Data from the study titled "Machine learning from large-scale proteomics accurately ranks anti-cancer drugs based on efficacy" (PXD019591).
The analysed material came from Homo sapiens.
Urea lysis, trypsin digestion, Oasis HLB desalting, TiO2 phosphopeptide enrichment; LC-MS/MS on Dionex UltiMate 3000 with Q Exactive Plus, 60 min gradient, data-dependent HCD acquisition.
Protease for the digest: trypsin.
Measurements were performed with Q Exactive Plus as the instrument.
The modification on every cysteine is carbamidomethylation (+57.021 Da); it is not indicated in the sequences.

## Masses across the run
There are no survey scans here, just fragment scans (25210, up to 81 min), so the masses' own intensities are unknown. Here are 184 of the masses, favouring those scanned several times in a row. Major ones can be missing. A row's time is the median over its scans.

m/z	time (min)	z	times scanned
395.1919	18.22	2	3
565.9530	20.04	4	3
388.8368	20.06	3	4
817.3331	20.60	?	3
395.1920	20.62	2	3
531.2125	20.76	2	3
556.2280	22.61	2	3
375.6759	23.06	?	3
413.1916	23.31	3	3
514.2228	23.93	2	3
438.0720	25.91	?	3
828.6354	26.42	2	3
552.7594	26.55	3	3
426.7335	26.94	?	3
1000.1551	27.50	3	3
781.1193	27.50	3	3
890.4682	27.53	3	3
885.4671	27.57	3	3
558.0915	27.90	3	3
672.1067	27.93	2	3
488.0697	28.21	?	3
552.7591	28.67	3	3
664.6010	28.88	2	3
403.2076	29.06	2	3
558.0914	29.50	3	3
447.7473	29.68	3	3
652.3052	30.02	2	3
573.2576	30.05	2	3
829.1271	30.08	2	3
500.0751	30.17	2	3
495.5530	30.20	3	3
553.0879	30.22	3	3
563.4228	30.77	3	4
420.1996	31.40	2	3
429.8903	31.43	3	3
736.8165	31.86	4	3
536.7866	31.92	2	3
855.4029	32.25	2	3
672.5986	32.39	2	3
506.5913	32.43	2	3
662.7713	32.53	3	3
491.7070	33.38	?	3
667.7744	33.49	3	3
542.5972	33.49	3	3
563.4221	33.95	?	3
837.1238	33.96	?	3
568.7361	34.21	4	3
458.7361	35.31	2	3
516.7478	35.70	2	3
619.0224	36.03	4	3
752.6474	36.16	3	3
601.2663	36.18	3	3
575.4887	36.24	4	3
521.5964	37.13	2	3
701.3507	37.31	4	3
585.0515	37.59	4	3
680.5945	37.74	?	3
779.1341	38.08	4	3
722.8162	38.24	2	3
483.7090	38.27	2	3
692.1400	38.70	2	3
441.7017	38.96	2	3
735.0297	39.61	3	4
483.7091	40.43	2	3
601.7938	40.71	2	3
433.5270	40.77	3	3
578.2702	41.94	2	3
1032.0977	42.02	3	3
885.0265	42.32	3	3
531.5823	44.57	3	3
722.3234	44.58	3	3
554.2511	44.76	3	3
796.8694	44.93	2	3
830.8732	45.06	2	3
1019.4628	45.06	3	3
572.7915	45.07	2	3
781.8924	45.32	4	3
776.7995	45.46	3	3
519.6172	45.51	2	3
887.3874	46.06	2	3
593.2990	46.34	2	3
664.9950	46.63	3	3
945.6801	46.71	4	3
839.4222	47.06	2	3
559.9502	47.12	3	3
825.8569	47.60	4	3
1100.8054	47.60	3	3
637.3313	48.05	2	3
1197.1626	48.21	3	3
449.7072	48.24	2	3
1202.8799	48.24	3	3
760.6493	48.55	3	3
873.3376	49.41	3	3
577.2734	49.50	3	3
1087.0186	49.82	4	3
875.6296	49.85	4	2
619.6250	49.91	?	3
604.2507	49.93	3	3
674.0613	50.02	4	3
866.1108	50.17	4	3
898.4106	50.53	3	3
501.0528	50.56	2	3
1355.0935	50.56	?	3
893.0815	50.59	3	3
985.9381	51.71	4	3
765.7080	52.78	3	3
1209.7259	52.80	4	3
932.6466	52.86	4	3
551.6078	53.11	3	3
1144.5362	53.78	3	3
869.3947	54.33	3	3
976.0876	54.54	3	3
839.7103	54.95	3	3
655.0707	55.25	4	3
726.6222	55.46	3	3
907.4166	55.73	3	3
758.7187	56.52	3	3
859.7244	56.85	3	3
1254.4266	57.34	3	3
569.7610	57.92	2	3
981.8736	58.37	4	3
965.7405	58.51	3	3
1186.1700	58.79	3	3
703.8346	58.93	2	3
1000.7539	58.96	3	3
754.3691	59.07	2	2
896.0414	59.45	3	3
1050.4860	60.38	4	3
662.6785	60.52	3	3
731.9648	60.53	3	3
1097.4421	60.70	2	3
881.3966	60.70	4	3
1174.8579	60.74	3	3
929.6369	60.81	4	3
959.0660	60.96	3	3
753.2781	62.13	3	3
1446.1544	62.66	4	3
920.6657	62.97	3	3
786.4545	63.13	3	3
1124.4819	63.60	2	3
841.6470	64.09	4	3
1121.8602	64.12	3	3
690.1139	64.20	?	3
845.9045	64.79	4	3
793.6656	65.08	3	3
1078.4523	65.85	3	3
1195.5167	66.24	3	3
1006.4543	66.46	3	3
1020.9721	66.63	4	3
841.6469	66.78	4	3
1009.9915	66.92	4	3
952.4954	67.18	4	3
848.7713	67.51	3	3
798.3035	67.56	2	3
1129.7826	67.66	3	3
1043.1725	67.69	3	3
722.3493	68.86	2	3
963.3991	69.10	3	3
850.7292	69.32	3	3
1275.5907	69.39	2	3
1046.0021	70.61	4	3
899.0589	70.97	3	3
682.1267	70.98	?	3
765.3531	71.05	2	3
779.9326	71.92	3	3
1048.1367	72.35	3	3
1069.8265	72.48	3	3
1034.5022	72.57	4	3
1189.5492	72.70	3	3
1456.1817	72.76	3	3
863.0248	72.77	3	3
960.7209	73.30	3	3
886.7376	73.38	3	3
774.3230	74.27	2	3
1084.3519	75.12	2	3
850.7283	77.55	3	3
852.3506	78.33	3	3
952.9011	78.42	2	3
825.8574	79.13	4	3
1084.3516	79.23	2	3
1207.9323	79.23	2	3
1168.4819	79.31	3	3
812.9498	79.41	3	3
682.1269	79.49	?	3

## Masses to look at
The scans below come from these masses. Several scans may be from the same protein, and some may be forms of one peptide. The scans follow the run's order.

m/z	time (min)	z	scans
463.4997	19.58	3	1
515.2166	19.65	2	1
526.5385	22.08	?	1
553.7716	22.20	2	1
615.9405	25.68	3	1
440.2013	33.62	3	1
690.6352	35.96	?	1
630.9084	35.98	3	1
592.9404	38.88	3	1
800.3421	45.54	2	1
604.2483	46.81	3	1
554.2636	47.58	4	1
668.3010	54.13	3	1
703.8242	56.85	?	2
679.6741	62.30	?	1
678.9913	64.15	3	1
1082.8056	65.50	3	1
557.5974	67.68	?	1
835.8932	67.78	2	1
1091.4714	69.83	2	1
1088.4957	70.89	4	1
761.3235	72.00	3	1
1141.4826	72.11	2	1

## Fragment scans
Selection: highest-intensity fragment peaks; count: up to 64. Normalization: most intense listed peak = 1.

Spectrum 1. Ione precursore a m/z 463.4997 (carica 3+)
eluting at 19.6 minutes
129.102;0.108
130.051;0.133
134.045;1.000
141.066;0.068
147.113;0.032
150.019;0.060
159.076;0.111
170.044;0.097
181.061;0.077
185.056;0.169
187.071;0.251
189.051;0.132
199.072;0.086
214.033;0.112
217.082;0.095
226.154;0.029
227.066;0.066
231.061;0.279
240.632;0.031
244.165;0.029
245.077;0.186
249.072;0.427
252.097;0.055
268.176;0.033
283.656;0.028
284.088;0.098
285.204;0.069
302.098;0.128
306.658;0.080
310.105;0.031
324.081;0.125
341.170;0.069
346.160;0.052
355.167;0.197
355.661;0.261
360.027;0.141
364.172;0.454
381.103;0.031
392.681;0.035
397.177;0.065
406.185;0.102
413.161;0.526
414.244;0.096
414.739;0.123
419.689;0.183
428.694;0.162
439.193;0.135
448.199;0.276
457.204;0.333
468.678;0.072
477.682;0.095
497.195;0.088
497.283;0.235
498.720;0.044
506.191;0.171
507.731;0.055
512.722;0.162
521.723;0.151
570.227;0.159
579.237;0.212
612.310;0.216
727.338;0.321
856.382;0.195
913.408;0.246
Peak identities:
* 134.045 = y1
* 159.076 = internal EG-CO
* 187.071 = internal EG
* 217.082 = internal DE-CO
* 227.066 = internal DE-H2O
* 231.061 = y2-H2O
* 245.077 = internal DE
* 249.072 = y2
* 268.176 = b2-NH3
* 284.088 = internal DEG-H2O
* 285.204 = b2
* 302.098 = internal DEG
* 306.658 = b5-H3PO4++
* 364.172 = b6-H3PO4++
* 413.161 = b6++
* 414.244 = b3
* 428.694 = b7-H3PO4++
* 457.204 = b8-H3PO4++
* 468.678 = b7-H2O++
* 477.682 = b7++
* 497.283 = b4-H3PO4
* 506.191 = b8++
* 521.723 = b9-H3PO4++
* 579.237 = b10-H3PO4++
* 612.310 = b5-H3PO4
* 727.338 = b6-H3PO4
* 856.382 = b7-H3PO4
* 913.408 = b8-H3PO4
First choice: KRET[+79.9663]DDEGEDD
Probability: 0.99

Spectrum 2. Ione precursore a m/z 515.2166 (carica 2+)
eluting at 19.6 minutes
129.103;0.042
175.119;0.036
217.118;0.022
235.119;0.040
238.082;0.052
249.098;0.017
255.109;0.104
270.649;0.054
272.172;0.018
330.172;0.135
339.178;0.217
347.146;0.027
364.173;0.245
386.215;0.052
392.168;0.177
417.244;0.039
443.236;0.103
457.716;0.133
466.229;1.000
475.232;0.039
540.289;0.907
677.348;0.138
Peak identities:
* 175.119 = y1
* 235.119 = internal HP
* 255.109 = b3-H3PO4
* 270.649 = y6++
* 339.178 = y7++
* 386.215 = y4
* 392.168 = b4-H3PO4
* 443.236 = y5
* 466.229 = prec-H3PO4++
* 540.289 = y6
* 677.348 = y7
First choice: S[+79.9663]GQHPGPGGR
Probability: 0.99

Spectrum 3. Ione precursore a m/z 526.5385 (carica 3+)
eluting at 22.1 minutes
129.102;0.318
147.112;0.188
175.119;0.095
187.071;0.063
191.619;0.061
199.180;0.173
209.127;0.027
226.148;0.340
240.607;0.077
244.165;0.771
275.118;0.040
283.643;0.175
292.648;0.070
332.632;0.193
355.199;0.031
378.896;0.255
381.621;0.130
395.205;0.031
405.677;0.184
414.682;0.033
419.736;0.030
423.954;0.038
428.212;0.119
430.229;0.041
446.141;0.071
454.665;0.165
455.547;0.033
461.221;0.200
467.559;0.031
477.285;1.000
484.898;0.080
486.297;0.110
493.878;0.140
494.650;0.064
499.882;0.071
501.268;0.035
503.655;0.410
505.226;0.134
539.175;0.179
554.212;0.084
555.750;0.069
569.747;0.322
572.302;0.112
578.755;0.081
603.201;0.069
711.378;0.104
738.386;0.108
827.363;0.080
Peak identities:
* 129.102 = y1-H2O
* 147.112 = y1
* 191.619 = b3-H3PO4++
* 240.607 = b3++
* 244.165 = y2
* 275.118 = b4-H3PO4++
* 332.632 = b5-H3PO4++
* 355.199 = y3-H2O
* 381.621 = b5++
* 430.229 = y4
* 446.141 = b6++
* 454.665 = b7-H3PO4++
* 493.878 = prec-H3PO4+++
* 494.650 = b7-H2O++
* 501.268 = y5
* 503.655 = b7++
* 539.175 = b8++
* 554.212 = b10-H3PO4++
* 572.302 = y6
* 603.201 = b10++
First choice: RRS[+79.9663]S[+79.9663]DEDAAGEPK
Probability: 0.99

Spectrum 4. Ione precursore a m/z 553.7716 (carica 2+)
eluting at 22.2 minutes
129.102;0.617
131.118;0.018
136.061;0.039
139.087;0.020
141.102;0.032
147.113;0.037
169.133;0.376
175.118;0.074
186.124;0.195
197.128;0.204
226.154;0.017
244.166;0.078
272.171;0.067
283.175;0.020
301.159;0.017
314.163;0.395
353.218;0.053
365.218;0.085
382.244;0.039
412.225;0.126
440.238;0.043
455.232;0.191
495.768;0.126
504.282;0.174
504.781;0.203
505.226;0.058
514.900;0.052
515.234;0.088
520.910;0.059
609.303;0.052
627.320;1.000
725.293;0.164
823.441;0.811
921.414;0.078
Peak identities:
* 169.133 = internal PV-CO
* 175.118 = y1
* 186.124 = b2
* 197.128 = internal PV
* 226.154 = internal KP
* 283.175 = b3
* 301.159 = y3-H3PO4
* 314.163 = y6-H3PO4++
* 365.218 = b4-NH3
* 382.244 = b4
* 412.225 = y8-H3PO4++
* 504.781 = prec-H3PO4++
* 627.320 = y6-H3PO4
* 725.293 = y6
* 823.441 = y8-H3PO4
* 921.414 = y8
First choice: GKPVPTQGS[+79.9663]R
Probability: 0.55
Competing matches: GKPVPT[+79.9663]QGSR (0.15); other (0.30)
These differ only in where the modification sits.

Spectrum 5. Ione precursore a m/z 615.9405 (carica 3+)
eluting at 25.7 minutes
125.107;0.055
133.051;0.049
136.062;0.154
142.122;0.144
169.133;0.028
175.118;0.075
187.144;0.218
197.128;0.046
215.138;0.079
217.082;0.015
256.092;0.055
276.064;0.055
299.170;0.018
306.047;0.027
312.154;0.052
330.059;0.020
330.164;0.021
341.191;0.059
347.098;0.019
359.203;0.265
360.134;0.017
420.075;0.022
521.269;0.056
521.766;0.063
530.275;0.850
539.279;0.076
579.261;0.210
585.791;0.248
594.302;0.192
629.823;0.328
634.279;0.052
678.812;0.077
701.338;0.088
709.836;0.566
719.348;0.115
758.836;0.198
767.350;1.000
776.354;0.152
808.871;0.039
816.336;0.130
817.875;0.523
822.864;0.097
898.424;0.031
Peak identities:
* 175.118 = y1
* 187.144 = a2
* 197.128 = b2-H2O
* 215.138 = b2
* 217.082 = internal TD
* 276.064 = internal DC
* 312.154 = b3-H2O
* 330.164 = b3
* 341.191 = y3-H2O
* 347.098 = internal DCA
* 359.203 = y3
* 360.134 = internal CAQ
* 530.275 = y10-H3PO4++
* 579.261 = y10++
* 594.302 = y11-H3PO4++
* 629.823 = y12-H3PO4++
* 634.279 = y11-H2O++
* 678.812 = y12++
* 709.836 = y13-H3PO4++
* 719.348 = y7-H3PO4
* 767.350 = y14-H3PO4++
* 816.336 = y14++
* 817.875 = y15-H3PO4++
First choice: LTDCAQPSRPHGS[+79.9663]PSR
Probability: 0.95

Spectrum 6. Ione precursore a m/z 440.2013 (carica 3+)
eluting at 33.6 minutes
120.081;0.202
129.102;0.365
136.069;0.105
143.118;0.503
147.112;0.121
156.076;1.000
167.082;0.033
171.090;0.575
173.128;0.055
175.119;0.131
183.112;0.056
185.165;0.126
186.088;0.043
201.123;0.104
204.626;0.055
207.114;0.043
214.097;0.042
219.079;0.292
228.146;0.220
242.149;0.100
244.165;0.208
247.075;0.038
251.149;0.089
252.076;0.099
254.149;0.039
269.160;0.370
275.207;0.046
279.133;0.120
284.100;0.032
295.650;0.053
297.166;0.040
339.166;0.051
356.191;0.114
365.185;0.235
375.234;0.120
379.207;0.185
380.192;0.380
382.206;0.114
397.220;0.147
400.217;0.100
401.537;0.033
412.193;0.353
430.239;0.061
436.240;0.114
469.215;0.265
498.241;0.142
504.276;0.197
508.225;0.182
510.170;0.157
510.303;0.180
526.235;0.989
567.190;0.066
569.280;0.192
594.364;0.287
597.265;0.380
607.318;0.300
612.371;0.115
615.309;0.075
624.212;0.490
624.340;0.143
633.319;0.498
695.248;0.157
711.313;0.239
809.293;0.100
Peak identities:
* 156.076 = y1
* 186.088 = internal AN
* 228.146 = b2
* 242.149 = internal IQ
* 247.075 = b4-NH3++
* 251.149 = y2-H2O
* 269.160 = y2
* 284.100 = b5++
* 297.166 = b3-H3PO4
* 356.191 = internal NIQ
* 379.207 = y3-H2O
* 380.192 = y3-NH3
* 397.220 = y3
* 412.193 = b4-H3PO4
* 469.215 = b5-H3PO4
* 510.170 = b4
* 510.303 = y4
* 526.235 = b6-H3PO4
* 567.190 = b5
* 597.265 = b7-H3PO4
* 607.318 = y5-NH3
* 624.212 = b6
* 624.340 = y5
* 695.248 = b7
* 711.313 = b8-H3PO4
* 809.293 = b8
First choice: RAS[+79.9663]DGGANIQLH
Probability: 0.99

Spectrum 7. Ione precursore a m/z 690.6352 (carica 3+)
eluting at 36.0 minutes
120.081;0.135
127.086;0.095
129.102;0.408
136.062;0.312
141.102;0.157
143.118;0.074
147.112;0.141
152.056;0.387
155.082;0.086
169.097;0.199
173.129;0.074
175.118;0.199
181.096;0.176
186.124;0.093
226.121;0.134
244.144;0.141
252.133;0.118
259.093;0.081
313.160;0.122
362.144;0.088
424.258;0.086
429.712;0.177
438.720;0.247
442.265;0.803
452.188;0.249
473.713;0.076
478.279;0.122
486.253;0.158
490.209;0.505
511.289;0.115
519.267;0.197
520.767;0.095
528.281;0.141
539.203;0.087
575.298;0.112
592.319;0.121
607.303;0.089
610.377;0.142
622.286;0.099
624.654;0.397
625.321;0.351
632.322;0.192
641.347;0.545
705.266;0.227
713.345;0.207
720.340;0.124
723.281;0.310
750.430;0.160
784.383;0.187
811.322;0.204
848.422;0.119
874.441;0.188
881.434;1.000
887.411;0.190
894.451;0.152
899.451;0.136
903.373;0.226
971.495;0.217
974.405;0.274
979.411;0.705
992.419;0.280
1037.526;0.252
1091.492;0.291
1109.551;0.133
Peak identities:
* 129.102 = y1-H2O
* 141.102 = internal PA-CO
* 147.112 = y1
* 169.097 = internal PA
* 226.121 = internal QP
* 313.160 = b3-H3PO4
* 362.144 = b6++
* 424.258 = y4-H2O
* 442.265 = y4
* 452.188 = b8-H2O++
* 490.209 = y9++
* 511.289 = y5-H3PO4
* 625.321 = y13-H3PO4++
* 705.266 = b6-H2O
* 713.345 = y7-H3PO4
* 723.281 = b6
* 784.383 = y8-H3PO4
* 811.322 = y7
* 881.434 = y9-H3PO4
* 903.373 = b8-H2O
* 974.405 = b9-H2O
* 979.411 = y9
* 992.419 = b9
* 1091.492 = b10
First choice: RSS[+79.9663]QPSPTAVPASDS[+79.9663]PPTK
Probability: 0.60
Competing matches: RS[+79.9663]SQPSPTAVPASDS[+79.9663]PPTK (0.30)
These differ only in where the modification sits.

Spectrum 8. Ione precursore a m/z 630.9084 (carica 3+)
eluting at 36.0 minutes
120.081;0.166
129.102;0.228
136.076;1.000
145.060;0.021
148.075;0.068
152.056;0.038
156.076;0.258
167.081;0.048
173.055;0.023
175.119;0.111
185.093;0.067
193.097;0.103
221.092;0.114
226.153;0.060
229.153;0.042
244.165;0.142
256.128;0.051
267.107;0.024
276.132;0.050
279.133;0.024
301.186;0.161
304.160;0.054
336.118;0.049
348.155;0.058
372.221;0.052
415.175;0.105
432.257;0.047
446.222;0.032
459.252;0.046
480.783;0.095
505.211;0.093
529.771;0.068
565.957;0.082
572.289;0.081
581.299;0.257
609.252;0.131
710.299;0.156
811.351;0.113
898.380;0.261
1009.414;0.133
Peak identities:
* 120.081 = imm F
* 136.076 = imm Y
* 145.060 = internal GD-CO
* 156.076 = y1
* 173.055 = internal GD
* 193.097 = a2
* 221.092 = b2
* 276.132 = internal FQ
* 336.118 = b3
* 415.175 = y3
* 505.211 = y9-NH3++
* 609.252 = y5
* 710.299 = y6
* 811.351 = y7
* 898.380 = y8
* 1009.414 = y9-NH3
First choice: YGDGGS[+79.9663]TFQSTTGHCVH
Probability: 0.80
Competing matches: YGDGGST[+79.9663]FQSTTGHCVH (0.15)
These differ only in where the modification sits.

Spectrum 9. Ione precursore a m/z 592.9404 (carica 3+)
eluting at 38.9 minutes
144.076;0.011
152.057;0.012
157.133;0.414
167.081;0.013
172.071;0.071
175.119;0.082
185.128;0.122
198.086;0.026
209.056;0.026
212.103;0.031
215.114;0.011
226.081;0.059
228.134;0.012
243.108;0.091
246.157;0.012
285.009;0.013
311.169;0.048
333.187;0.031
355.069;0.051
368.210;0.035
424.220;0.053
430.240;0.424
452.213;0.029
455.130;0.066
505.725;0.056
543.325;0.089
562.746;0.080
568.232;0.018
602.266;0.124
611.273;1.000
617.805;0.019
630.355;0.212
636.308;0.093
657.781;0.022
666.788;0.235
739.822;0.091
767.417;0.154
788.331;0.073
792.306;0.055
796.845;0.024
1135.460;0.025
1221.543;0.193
Peak identities:
* 144.076 = internal NG-CO
* 157.133 = a2
* 172.071 = internal NG
* 175.119 = y1
* 185.128 = b2
* 212.103 = internal PN
* 228.134 = internal LN
* 243.108 = internal NGA
* 246.157 = y2
* 333.187 = y3
* 430.240 = y4
* 455.130 = internal PNY[+79.9663]
* 505.725 = y8++
* 543.325 = y5
* 562.746 = y9++
* 602.266 = y10-H2O++
* 611.273 = y10++
* 630.355 = y6
* 666.788 = y11-H2O++
* 739.822 = y13++
* 767.417 = y7
* 788.331 = y14-NH3++
* 792.306 = internal PNY[+79.9663]HSL
* 796.845 = y14++
* 1221.543 = y10
First choice: ALNGAEPNY[+79.9663]HSLPSAR
Probability: 0.99

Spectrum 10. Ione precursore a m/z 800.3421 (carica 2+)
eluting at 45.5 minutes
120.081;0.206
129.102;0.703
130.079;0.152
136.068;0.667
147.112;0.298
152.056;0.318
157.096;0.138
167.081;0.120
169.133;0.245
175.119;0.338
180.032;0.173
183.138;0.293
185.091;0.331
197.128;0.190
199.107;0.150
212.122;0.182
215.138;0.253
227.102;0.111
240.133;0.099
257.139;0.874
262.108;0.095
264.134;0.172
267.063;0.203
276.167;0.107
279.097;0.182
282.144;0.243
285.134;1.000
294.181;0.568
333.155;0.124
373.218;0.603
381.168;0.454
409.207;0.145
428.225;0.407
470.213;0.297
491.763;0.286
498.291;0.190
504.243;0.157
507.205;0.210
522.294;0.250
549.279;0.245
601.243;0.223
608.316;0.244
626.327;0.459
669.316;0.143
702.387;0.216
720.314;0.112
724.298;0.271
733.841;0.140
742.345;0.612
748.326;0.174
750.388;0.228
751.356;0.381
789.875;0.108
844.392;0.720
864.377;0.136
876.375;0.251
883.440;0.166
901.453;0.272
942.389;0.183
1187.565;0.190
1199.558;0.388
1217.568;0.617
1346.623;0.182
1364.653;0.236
Peak identities:
* 120.081 = imm F
* 175.119 = y1
* 257.139 = a2
* 276.167 = y2
* 285.134 = b2
* 333.155 = internal FNA
* 373.218 = y3
* 381.168 = b3-H2O
* 470.213 = b4
* 626.327 = y6-H3PO4
* 724.298 = y6
* 748.326 = b6
* 751.356 = prec-H3PO4++
* 876.375 = b7
* 901.453 = y8-H3PO4
* 1217.568 = y11-H3PO4
* 1364.653 = y12-H3PO4
First choice: HFNAMFQPSS[+79.9663]PTR
Probability: 0.90
Competing matches: HFNAMFQPS[+79.9663]SPTR (0.10)
These differ only in where the modification sits.

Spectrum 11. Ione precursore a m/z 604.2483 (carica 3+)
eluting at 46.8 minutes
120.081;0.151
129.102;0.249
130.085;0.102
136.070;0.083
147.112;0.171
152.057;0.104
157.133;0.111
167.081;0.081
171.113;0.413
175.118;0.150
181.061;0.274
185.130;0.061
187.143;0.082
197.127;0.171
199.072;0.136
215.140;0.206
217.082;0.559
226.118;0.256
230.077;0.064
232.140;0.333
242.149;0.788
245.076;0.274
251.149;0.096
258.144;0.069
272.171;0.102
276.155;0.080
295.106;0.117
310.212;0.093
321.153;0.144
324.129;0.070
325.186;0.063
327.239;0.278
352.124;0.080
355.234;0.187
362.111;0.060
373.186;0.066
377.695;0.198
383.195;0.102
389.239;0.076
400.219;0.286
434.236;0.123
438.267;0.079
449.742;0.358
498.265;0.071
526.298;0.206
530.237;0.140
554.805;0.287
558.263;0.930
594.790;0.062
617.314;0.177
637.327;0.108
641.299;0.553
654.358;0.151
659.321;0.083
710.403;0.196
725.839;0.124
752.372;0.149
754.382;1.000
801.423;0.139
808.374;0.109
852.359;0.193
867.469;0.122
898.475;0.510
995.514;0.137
Peak identities:
* 120.081 = imm F
* 129.102 = y1-H2O
* 130.085 = y1-NH3
* 147.112 = y1
* 217.082 = a2
* 245.076 = b2
* 258.144 = y2-H2O
* 276.155 = y2
* 373.186 = internal PFQ
* 389.239 = y3
* 449.742 = y7++
* 526.298 = y4
* 637.327 = y5-NH3
* 654.358 = y5
* 752.372 = internal PFQHLE
* 801.423 = y6
* 898.475 = y7
First choice: DEES[+79.9663]GGGSNPFQHLEK
Probability: 0.75
Competing matches: DEESGGGS[+79.9663]NPFQHLEK (0.25)
These differ only in where the modification sits.

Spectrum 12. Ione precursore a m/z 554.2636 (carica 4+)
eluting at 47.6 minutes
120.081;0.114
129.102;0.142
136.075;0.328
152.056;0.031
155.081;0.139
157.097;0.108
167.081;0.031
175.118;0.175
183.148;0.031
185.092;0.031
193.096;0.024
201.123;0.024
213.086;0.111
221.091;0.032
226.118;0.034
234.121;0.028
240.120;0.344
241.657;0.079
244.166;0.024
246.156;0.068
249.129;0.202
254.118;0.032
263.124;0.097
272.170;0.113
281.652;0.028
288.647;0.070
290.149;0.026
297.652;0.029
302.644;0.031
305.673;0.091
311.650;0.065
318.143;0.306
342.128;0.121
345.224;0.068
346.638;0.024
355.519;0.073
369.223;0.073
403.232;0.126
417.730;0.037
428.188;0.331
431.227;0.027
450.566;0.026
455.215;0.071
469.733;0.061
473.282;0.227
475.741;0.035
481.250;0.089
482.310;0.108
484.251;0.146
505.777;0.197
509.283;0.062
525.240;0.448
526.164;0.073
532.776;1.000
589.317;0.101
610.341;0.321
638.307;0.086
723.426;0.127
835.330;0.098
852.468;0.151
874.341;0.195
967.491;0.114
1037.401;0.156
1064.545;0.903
Peak identities:
* 136.075 = imm Y
* 155.081 = internal PG
* 175.118 = y1
* 185.092 = internal PD-CO
* 193.096 = internal GY-CO
* 213.086 = internal PD
* 221.091 = internal GY
* 246.156 = y2
* 263.124 = b5-H3PO4++
* 305.673 = y5++
* 311.650 = b6-H3PO4++
* 318.143 = internal PGY
* 342.128 = internal PDE
* 345.224 = y3
* 355.519 = y9+++
* 417.730 = y7-H2O++
* 428.188 = b4-H3PO4
* 431.227 = internal PGYI
* 455.215 = internal IPDE
* 473.282 = y4
* 475.741 = y8-NH3++
* 484.251 = y8++
* 525.240 = b5-H3PO4
* 526.164 = b4
* 532.776 = y9++
* 589.317 = y10++
* 610.341 = y5
* 723.426 = y6
* 852.468 = y7
* 874.341 = b8
* 967.491 = y8
* 1037.401 = b9
* 1064.545 = y9
First choice: DRSS[+79.9663]PPPGYIPDELHQVAR
Probability: 0.80
Competing matches: DRS[+79.9663]SPPPGYIPDELHQVAR (0.15)
These differ only in where the modification sits.

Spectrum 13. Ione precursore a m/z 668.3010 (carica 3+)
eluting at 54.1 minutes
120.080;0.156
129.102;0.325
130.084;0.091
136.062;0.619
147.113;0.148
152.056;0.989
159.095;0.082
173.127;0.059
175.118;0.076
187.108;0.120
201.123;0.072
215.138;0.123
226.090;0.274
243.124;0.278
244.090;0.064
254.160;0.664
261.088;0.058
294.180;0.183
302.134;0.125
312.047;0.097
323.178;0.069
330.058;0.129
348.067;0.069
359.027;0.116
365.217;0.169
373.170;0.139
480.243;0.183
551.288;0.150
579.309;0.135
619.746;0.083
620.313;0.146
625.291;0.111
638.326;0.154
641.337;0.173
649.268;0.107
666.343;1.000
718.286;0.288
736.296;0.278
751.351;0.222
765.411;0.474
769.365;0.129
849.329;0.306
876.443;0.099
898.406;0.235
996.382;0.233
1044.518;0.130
Peak identities:
* 120.080 = imm F
* 129.102 = y1-H2O
* 130.084 = y1-NH3
* 147.113 = y1
* 187.108 = internal VS
* 244.090 = internal EN
* 254.160 = b2
* 261.088 = internal ME
* 294.180 = y2
* 302.134 = internal SVD
* 323.178 = b3-H3PO4
* 365.217 = y3
* 373.170 = internal SVDA
* 480.243 = y4
* 551.288 = b5-H3PO4
* 579.309 = y5
* 619.746 = b10++
* 625.291 = y11-H2O++
* 638.326 = b6-H3PO4
* 649.268 = b5
* 666.343 = y6
* 718.286 = b6-H2O
* 736.296 = b6
* 765.411 = y7
* 769.365 = b7-H3PO4
* 849.329 = b7-H2O
* 876.443 = y8-NH3
* 898.406 = b8-H3PO4
* 996.382 = b8
First choice: RPS[+79.9663]LDSMENQVSVDAFK
Probability: 0.99

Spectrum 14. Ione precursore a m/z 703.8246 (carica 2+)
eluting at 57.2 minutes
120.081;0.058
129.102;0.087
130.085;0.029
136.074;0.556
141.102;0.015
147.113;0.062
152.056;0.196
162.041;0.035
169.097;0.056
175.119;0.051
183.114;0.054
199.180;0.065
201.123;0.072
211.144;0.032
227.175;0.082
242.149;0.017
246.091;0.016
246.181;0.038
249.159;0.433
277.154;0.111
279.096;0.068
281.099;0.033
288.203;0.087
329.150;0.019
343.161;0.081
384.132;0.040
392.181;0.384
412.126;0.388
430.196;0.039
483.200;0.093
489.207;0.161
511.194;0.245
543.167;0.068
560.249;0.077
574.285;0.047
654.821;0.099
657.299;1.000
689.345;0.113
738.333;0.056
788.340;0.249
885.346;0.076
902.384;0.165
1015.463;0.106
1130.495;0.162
Peak identities:
* 129.102 = y1-H2O
* 130.085 = y1-NH3
* 136.074 = imm Y
* 141.102 = internal PA-CO
* 147.113 = y1
* 169.097 = internal PA
* 246.091 = internal NM
* 246.181 = y2
* 249.159 = a2
* 277.154 = b2
* 279.096 = internal YD
* 329.150 = y5++
* 343.161 = internal DLN
* 392.181 = b3
* 412.126 = internal PAY[+79.9663]
* 489.207 = y3
* 511.194 = internal PAY[+79.9663]V
* 543.167 = internal MPAY[+79.9663]
* 560.249 = y4
* 657.299 = y5
* 788.340 = y6
* 902.384 = y7
* 1015.463 = y8
* 1130.495 = y9
First choice: LYDLNMPAY[+79.9663]VK
Probability: 0.99

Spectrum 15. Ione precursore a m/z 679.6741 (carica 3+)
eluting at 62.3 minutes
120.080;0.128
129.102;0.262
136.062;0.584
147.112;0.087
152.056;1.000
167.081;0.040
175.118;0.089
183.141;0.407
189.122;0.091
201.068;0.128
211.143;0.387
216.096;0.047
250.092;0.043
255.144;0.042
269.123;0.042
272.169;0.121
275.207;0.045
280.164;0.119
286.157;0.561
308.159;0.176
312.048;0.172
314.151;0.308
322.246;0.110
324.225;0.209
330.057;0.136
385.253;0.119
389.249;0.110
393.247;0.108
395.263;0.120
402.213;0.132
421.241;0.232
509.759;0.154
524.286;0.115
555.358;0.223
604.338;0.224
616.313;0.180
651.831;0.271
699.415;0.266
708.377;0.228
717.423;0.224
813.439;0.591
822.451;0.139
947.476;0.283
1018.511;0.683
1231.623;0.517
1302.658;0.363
Peak identities:
* 129.102 = y1-H2O
* 147.112 = y1
* 201.068 = b2-H3PO4
* 211.143 = internal LP
* 216.096 = internal NT
* 275.207 = y2
* 314.151 = b3-H3PO4
* 324.225 = internal LPL
* 389.249 = y3
* 395.263 = internal PLLA
* 509.759 = y9++
* 524.286 = b5-H3PO4
* 604.338 = y5
* 616.313 = y12++
* 651.831 = y13++
* 699.415 = y6-H2O
* 708.377 = y14++
* 717.423 = y6
* 813.439 = y16++
* 822.451 = b9-H3PO4
* 947.476 = y8
* 1018.511 = y9
* 1231.623 = y12
* 1302.658 = y13
First choice: MS[+79.9663]LPLLAGGVADDINTNKK
Probability: 0.99

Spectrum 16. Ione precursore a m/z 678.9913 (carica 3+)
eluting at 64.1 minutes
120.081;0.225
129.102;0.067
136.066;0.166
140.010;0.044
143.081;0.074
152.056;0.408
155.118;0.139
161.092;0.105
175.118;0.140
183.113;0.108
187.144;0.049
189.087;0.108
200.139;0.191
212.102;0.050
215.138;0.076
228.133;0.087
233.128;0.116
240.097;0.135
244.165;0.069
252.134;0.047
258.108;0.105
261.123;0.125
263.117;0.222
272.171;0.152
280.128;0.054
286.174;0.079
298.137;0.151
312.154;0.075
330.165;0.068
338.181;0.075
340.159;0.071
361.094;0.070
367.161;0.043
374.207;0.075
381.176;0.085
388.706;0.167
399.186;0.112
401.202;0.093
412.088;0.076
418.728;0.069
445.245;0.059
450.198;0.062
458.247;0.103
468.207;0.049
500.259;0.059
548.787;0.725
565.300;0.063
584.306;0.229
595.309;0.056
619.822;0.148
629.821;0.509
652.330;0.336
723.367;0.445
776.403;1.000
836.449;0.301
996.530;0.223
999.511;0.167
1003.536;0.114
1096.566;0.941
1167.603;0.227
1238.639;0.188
Peak identities:
* 120.081 = imm F
* 175.118 = y1
* 200.139 = a2
* 228.133 = b2
* 338.181 = y2
* 340.159 = internal PNQ
* 388.706 = y6++
* 445.245 = y7++
* 776.403 = y6
* 1003.536 = y8
First choice: NLEGY[+79.9663]VGFANLPNQVYR as its M+1 isotope
Probability: 0.80
Competing matches: other (0.20)

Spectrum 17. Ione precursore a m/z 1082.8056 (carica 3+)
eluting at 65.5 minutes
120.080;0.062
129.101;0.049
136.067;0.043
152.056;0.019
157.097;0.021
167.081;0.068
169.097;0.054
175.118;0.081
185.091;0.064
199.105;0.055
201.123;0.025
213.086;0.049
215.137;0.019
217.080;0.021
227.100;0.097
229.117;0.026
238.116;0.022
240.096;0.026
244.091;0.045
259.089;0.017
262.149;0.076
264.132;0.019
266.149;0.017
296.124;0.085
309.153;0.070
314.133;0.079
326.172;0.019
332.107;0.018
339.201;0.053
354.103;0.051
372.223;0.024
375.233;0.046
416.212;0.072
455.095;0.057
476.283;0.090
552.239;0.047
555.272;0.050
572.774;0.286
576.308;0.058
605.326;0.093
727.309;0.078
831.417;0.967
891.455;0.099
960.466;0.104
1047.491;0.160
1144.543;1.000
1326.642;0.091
Peak identities:
* 157.097 = internal PS-CO
* 167.081 = internal PS-H2O
* 175.118 = y1
* 185.091 = internal PS
* 199.105 = internal EP-CO
* 201.123 = internal LS
* 215.137 = internal LT
* 217.080 = internal TD
* 227.100 = internal EP
* 229.117 = internal DL
* 244.091 = internal DQ
* 259.089 = internal EE
* 262.149 = y2
* 296.124 = internal PSE-H2O
* 314.133 = internal PSE
* 332.107 = internal SED
* 339.201 = internal PQL
* 354.103 = b3
* 375.233 = y3
* 416.212 = y7++
* 476.283 = y4
* 555.272 = internal PQLTD
* 572.774 = y10++
* 605.326 = y5
* 831.417 = y7
* 960.466 = y8
* 1047.491 = y9
* 1144.543 = y10
* 1326.642 = y12-H3PO4
First choice: ATT[+79.9663]PQLTDVSEDLDQQS[+79.9663]LPSEPEETLSR
Probability: 0.55
Competing matches: AT[+79.9663]TPQLTDVSEDLDQQS[+79.9663]LPSEPEETLSR (0.20); other (0.25)
These differ only in where the modification sits.

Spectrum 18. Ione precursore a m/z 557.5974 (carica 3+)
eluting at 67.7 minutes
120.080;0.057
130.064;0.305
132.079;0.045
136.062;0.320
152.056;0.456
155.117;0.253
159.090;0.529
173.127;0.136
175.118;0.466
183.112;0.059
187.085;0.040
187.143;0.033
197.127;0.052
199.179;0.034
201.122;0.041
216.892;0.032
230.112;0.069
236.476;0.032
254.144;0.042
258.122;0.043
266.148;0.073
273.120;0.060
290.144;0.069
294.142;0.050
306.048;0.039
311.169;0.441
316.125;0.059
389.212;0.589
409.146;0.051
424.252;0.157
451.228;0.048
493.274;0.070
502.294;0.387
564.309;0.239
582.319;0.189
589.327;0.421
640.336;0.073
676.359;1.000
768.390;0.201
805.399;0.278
Peak identities:
* 159.090 = imm W
* 173.127 = internal LS-CO
* 175.118 = y1
* 183.112 = b2-H3PO4
* 201.122 = internal LS
* 258.122 = internal AW
* 273.120 = y2-NH3
* 290.144 = y2
* 311.169 = b3-H3PO4
* 316.125 = internal WE
* 389.212 = y3
* 409.146 = b3
* 424.252 = b4-H3PO4
* 502.294 = y4
* 582.319 = b6-H3PO4
* 589.327 = y5
* 676.359 = y6
* 805.399 = y7
First choice: S[+79.9663]LQLSAWESSIVDR
Probability: 0.98

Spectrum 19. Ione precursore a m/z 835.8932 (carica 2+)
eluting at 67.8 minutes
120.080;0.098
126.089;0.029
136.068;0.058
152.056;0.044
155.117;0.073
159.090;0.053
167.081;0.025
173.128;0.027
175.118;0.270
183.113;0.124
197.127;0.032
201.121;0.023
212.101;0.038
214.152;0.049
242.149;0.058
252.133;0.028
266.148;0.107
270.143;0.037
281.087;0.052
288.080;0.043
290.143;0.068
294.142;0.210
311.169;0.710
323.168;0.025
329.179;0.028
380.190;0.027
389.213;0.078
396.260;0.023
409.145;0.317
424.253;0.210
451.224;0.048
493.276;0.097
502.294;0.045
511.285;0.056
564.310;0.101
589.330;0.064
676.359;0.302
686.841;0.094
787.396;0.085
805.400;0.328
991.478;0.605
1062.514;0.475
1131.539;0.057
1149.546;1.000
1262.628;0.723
The same neutral mass as scan 18, at another charge and at about the same time. The peaks in common include scan 18's b3, y1, y2, y3, y4, y5, y6 and y7.
Peak identities:
* 159.090 = imm W
* 173.128 = internal LS-CO
* 175.118 = y1
* 183.113 = b2-H3PO4
* 201.121 = internal LS
* 214.152 = internal LQ-CO
* 242.149 = internal LQ
* 281.087 = b2
* 290.143 = y2
* 311.169 = b3-H3PO4
* 329.179 = internal QLS
* 389.213 = y3
* 409.145 = b3
* 424.253 = b4-H3PO4
* 502.294 = y4
* 511.285 = b5-H3PO4
* 589.330 = y5
* 676.359 = y6
* 686.841 = y12-H2O++
* 787.396 = y7-H2O
* 805.400 = y7
* 991.478 = y8
* 1062.514 = y9
* 1131.539 = y10-H2O
* 1149.546 = y10
* 1262.628 = y11
First choice: S[+79.9663]LQLSAWESSIVDR
Probability: 0.99

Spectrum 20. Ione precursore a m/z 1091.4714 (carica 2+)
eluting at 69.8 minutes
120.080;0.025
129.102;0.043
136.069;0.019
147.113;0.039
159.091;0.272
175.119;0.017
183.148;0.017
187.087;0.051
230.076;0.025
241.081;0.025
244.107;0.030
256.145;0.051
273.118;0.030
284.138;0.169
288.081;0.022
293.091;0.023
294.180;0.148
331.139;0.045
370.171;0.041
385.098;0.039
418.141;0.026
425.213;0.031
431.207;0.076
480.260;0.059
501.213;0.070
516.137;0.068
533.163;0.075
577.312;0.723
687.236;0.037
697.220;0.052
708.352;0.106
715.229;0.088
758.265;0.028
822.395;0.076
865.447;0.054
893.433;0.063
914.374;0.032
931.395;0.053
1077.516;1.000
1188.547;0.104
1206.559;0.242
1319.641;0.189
Peak identities: -
First choice: no confident match

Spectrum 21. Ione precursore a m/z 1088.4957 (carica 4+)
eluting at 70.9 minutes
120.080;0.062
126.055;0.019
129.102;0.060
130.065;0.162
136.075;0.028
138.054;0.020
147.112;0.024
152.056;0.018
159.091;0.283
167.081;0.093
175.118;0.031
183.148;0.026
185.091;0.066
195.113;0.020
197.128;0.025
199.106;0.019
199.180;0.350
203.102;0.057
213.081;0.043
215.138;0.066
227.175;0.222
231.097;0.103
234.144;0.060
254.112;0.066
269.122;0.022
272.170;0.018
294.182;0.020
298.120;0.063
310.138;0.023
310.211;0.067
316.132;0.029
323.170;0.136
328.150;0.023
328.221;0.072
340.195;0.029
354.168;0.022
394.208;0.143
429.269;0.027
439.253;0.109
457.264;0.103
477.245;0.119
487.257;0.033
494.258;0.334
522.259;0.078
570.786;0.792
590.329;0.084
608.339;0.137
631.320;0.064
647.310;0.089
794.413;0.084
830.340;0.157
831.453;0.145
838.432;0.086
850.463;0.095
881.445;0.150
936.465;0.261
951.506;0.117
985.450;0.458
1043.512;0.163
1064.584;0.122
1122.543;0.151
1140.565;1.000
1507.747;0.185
Peak identities:
* 129.102 = y1-H2O
* 136.075 = imm Y
* 147.112 = y1
* 159.091 = imm W
* 167.081 = internal PS-H2O
* 185.091 = internal PS
* 195.113 = internal PP
* 197.128 = internal VP
* 199.106 = y3++
* 199.180 = a2
* 203.102 = internal TT
* 215.138 = internal IT
* 227.175 = b2
* 231.097 = internal TE
* 234.144 = y2
* 269.122 = internal PGN
* 294.182 = internal VPP
* 298.120 = internal PSM-H2O
* 310.138 = internal PPD
* 310.211 = b3-H2O
* 316.132 = internal PSM
* 323.170 = internal PPQ
* 328.150 = internal TEP
* 328.221 = b3
* 394.208 = internal PPQA
* 429.269 = a4
* 439.253 = b4-H2O
* 457.264 = b4
* 494.258 = y4
* 522.259 = y9++
* 570.786 = y10++
* 608.339 = internal PPQATL
* 631.320 = y5
* 647.310 = internal PPDLSH
* 850.463 = b8
* 936.465 = y18-H3PO4++
* 951.506 = b9
* 985.450 = y18++
* 1043.512 = y9
* 1064.584 = b10
* 1122.543 = y10-H2O
* 1140.565 = y10
* 1507.747 = y14
First choice: LITEPPQATLWS[+79.9663]PSMVCGMTTPPTS[+79.9663]PGNVPPDLSHPYSK
Probability: 0.60
Competing matches: LITEPPQATLWSPS[+79.9663]MVCGMTTPPTS[+79.9663]PGNVPPDLSHPYSK (0.10); LITEPPQATLWS[+79.9663]PSMVCGMTTPPT[+79.9663]SPGNVPPDLSHPYSK (0.05); LITEPPQATLWSPSMVCGMTT[+79.9663]PPTS[+79.9663]PGNVPPDLSHPYSK (0.05); other (0.20)
These differ only in where the modification sits.

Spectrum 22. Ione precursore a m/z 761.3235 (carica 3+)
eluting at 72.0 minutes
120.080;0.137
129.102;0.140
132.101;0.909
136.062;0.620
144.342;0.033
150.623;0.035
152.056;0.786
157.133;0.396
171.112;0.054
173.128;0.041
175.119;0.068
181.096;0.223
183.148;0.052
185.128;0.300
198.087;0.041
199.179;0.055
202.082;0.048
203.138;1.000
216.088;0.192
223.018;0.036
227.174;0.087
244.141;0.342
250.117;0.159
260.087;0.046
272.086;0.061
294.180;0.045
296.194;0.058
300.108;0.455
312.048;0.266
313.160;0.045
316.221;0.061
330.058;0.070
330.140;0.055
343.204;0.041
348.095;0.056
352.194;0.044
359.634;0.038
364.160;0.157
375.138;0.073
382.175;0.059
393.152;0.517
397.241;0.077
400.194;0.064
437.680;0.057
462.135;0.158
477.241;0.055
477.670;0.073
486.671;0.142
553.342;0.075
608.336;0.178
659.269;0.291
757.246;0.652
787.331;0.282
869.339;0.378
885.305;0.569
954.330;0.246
Peak identities:
* 132.101 = y1
* 185.128 = y2-H2O
* 199.179 = internal LL-CO
* 203.138 = y2
* 227.174 = internal LL
* 244.141 = b2
* 260.087 = internal SGD
* 313.160 = b3-H3PO4
* 316.221 = y3
* 330.140 = b7-H3PO4++
* 400.194 = b4-H3PO4
* 437.680 = b9-H3PO4++
* 477.670 = b9-H2O++
* 486.671 = b9++
* 659.269 = b7-H3PO4
* 757.246 = b7
* 787.331 = b8-H3PO4
* 885.305 = b8
* 954.330 = b9-H2O
First choice: RSS[+79.9663]SSGDQSSDSLNS[+79.9663]PTLLAL
Probability: 0.20
Competing matches: RSSS[+79.9663]SGDQSSDSLNS[+79.9663]PTLLAL (0.15); RSSSS[+79.9663]GDQSSDSLNS[+79.9663]PTLLAL (0.10); RSS[+79.9663]SSGDQSSDS[+79.9663]LNSPTLLAL (0.05); other (0.50)
These differ only in where the modification sits.

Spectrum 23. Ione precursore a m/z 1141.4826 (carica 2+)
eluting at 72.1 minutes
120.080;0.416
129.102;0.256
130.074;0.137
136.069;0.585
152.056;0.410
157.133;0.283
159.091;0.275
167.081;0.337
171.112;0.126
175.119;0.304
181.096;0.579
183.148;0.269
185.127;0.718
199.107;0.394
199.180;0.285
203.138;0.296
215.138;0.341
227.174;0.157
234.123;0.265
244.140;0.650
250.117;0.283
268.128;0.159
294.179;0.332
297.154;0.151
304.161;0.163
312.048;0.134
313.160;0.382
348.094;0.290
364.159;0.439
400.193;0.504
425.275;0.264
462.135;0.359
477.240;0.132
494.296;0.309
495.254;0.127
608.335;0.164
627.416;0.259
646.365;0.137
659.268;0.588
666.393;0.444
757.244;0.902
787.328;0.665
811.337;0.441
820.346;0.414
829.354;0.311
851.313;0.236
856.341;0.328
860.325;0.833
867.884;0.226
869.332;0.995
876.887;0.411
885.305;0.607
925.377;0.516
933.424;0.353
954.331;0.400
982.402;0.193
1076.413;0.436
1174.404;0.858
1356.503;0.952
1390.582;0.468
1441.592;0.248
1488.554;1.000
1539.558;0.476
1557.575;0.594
Peak identities:
* 185.127 = y2-H2O
* 203.138 = y2
* 244.140 = b2
* 313.160 = b3-H3PO4
* 400.193 = b4-H3PO4
* 425.275 = internal PTLL
* 627.416 = y6
* 659.268 = b7-H3PO4
* 757.244 = b7
* 787.328 = b8-H3PO4
* 885.305 = b8
* 954.331 = b9-H2O
* 1076.413 = b11-H3PO4
* 1174.404 = b11
* 1356.503 = b13-H2O
* 1390.582 = b14-H3PO4
* 1488.554 = b14
* 1557.575 = b15-H3PO4
First choice: RSS[+79.9663]SSGDQSSDSLNS[+79.9663]PTLLAL
Probability: 0.55
Competing matches: RS[+79.9663]SSSGDQSSDSLNS[+79.9663]PTLLAL (0.15); RSSS[+79.9663]SGDQSSDSLNS[+79.9663]PTLLAL (0.05); other (0.25)
These differ only in where the modification sits.

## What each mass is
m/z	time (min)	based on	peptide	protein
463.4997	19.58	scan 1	KRET[+79.9663]DDEGEDD	ANP32B
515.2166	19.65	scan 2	S[+79.9663]GQHPGPGGR	DGKZ
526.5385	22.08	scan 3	RRS[+79.9663]S[+79.9663]DEDAAGEPK	POLR3C
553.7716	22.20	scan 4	GKPVPTQGS[+79.9663]R (uncertain)	CNP, if the peptide is right
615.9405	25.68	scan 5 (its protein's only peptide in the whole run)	LTDCAQPSRPHGS[+79.9663]PSR	ELL (rests on one peptide)
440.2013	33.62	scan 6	RAS[+79.9663]DGGANIQLH	SIK3
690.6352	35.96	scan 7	RSS[+79.9663]QPSPTAVPASDS[+79.9663]PPTK (site uncertain)	MAP7D1
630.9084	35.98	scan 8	YGDGGS[+79.9663]TFQSTTGHCVH (site uncertain)	HNRNPH1
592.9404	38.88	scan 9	ALNGAEPNY[+79.9663]HSLPSAR	LAMTOR1
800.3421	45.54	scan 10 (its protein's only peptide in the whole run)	HFNAMFQPSS[+79.9663]PTR (site uncertain)	GTF3C2 (rests on one peptide)
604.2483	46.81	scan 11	DEES[+79.9663]GGGSNPFQHLEK (site uncertain)	COPG1
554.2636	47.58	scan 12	DRSS[+79.9663]PPPGYIPDELHQVAR (site uncertain)	MAP3K2
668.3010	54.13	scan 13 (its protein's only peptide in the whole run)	RPS[+79.9663]LDSMENQVSVDAFK	RET (rests on one peptide)
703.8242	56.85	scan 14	LYDLNMPAY[+79.9663]VK	NCK1
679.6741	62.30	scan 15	MS[+79.9663]LPLLAGGVADDINTNKK	DLGAP5
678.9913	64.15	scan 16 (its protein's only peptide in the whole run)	NLEGY[+79.9663]VGFANLPNQVYR as its M+1 isotope (uncertain)	SEPTIN7, if the peptide is right (rests on one peptide)
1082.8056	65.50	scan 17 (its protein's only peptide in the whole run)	ATT[+79.9663]PQLTDVSEDLDQQS[+79.9663]LPSEPEETLSR (uncertain)	RETREG2, if the peptide is right (rests on one peptide)
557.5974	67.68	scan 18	S[+79.9663]LQLSAWESSIVDR	MAP7D1
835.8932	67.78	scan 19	S[+79.9663]LQLSAWESSIVDR	MAP7D1
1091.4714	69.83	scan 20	not assigned	-
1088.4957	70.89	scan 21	LITEPPQATLWS[+79.9663]PSMVCGMTTPPTS[+79.9663]PGNVPPDLSHPYSK (site uncertain)	TSC1
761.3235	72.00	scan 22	RSS[+79.9663]SSGDQSSDSLNS[+79.9663]PTLLAL (only a guess)	FOSL2, if the peptide is right
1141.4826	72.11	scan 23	RSS[+79.9663]SSGDQSSDSLNS[+79.9663]PTLLAL (uncertain)	FOSL2, if the peptide is right

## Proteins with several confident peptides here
- Scans 7, 18 and 19: 2 peptides of MAP7 domain-containing protein 1 (MAP7D1, Q3KQU3). These scans cover residues 111-129 and 286-299 of its 841 residues.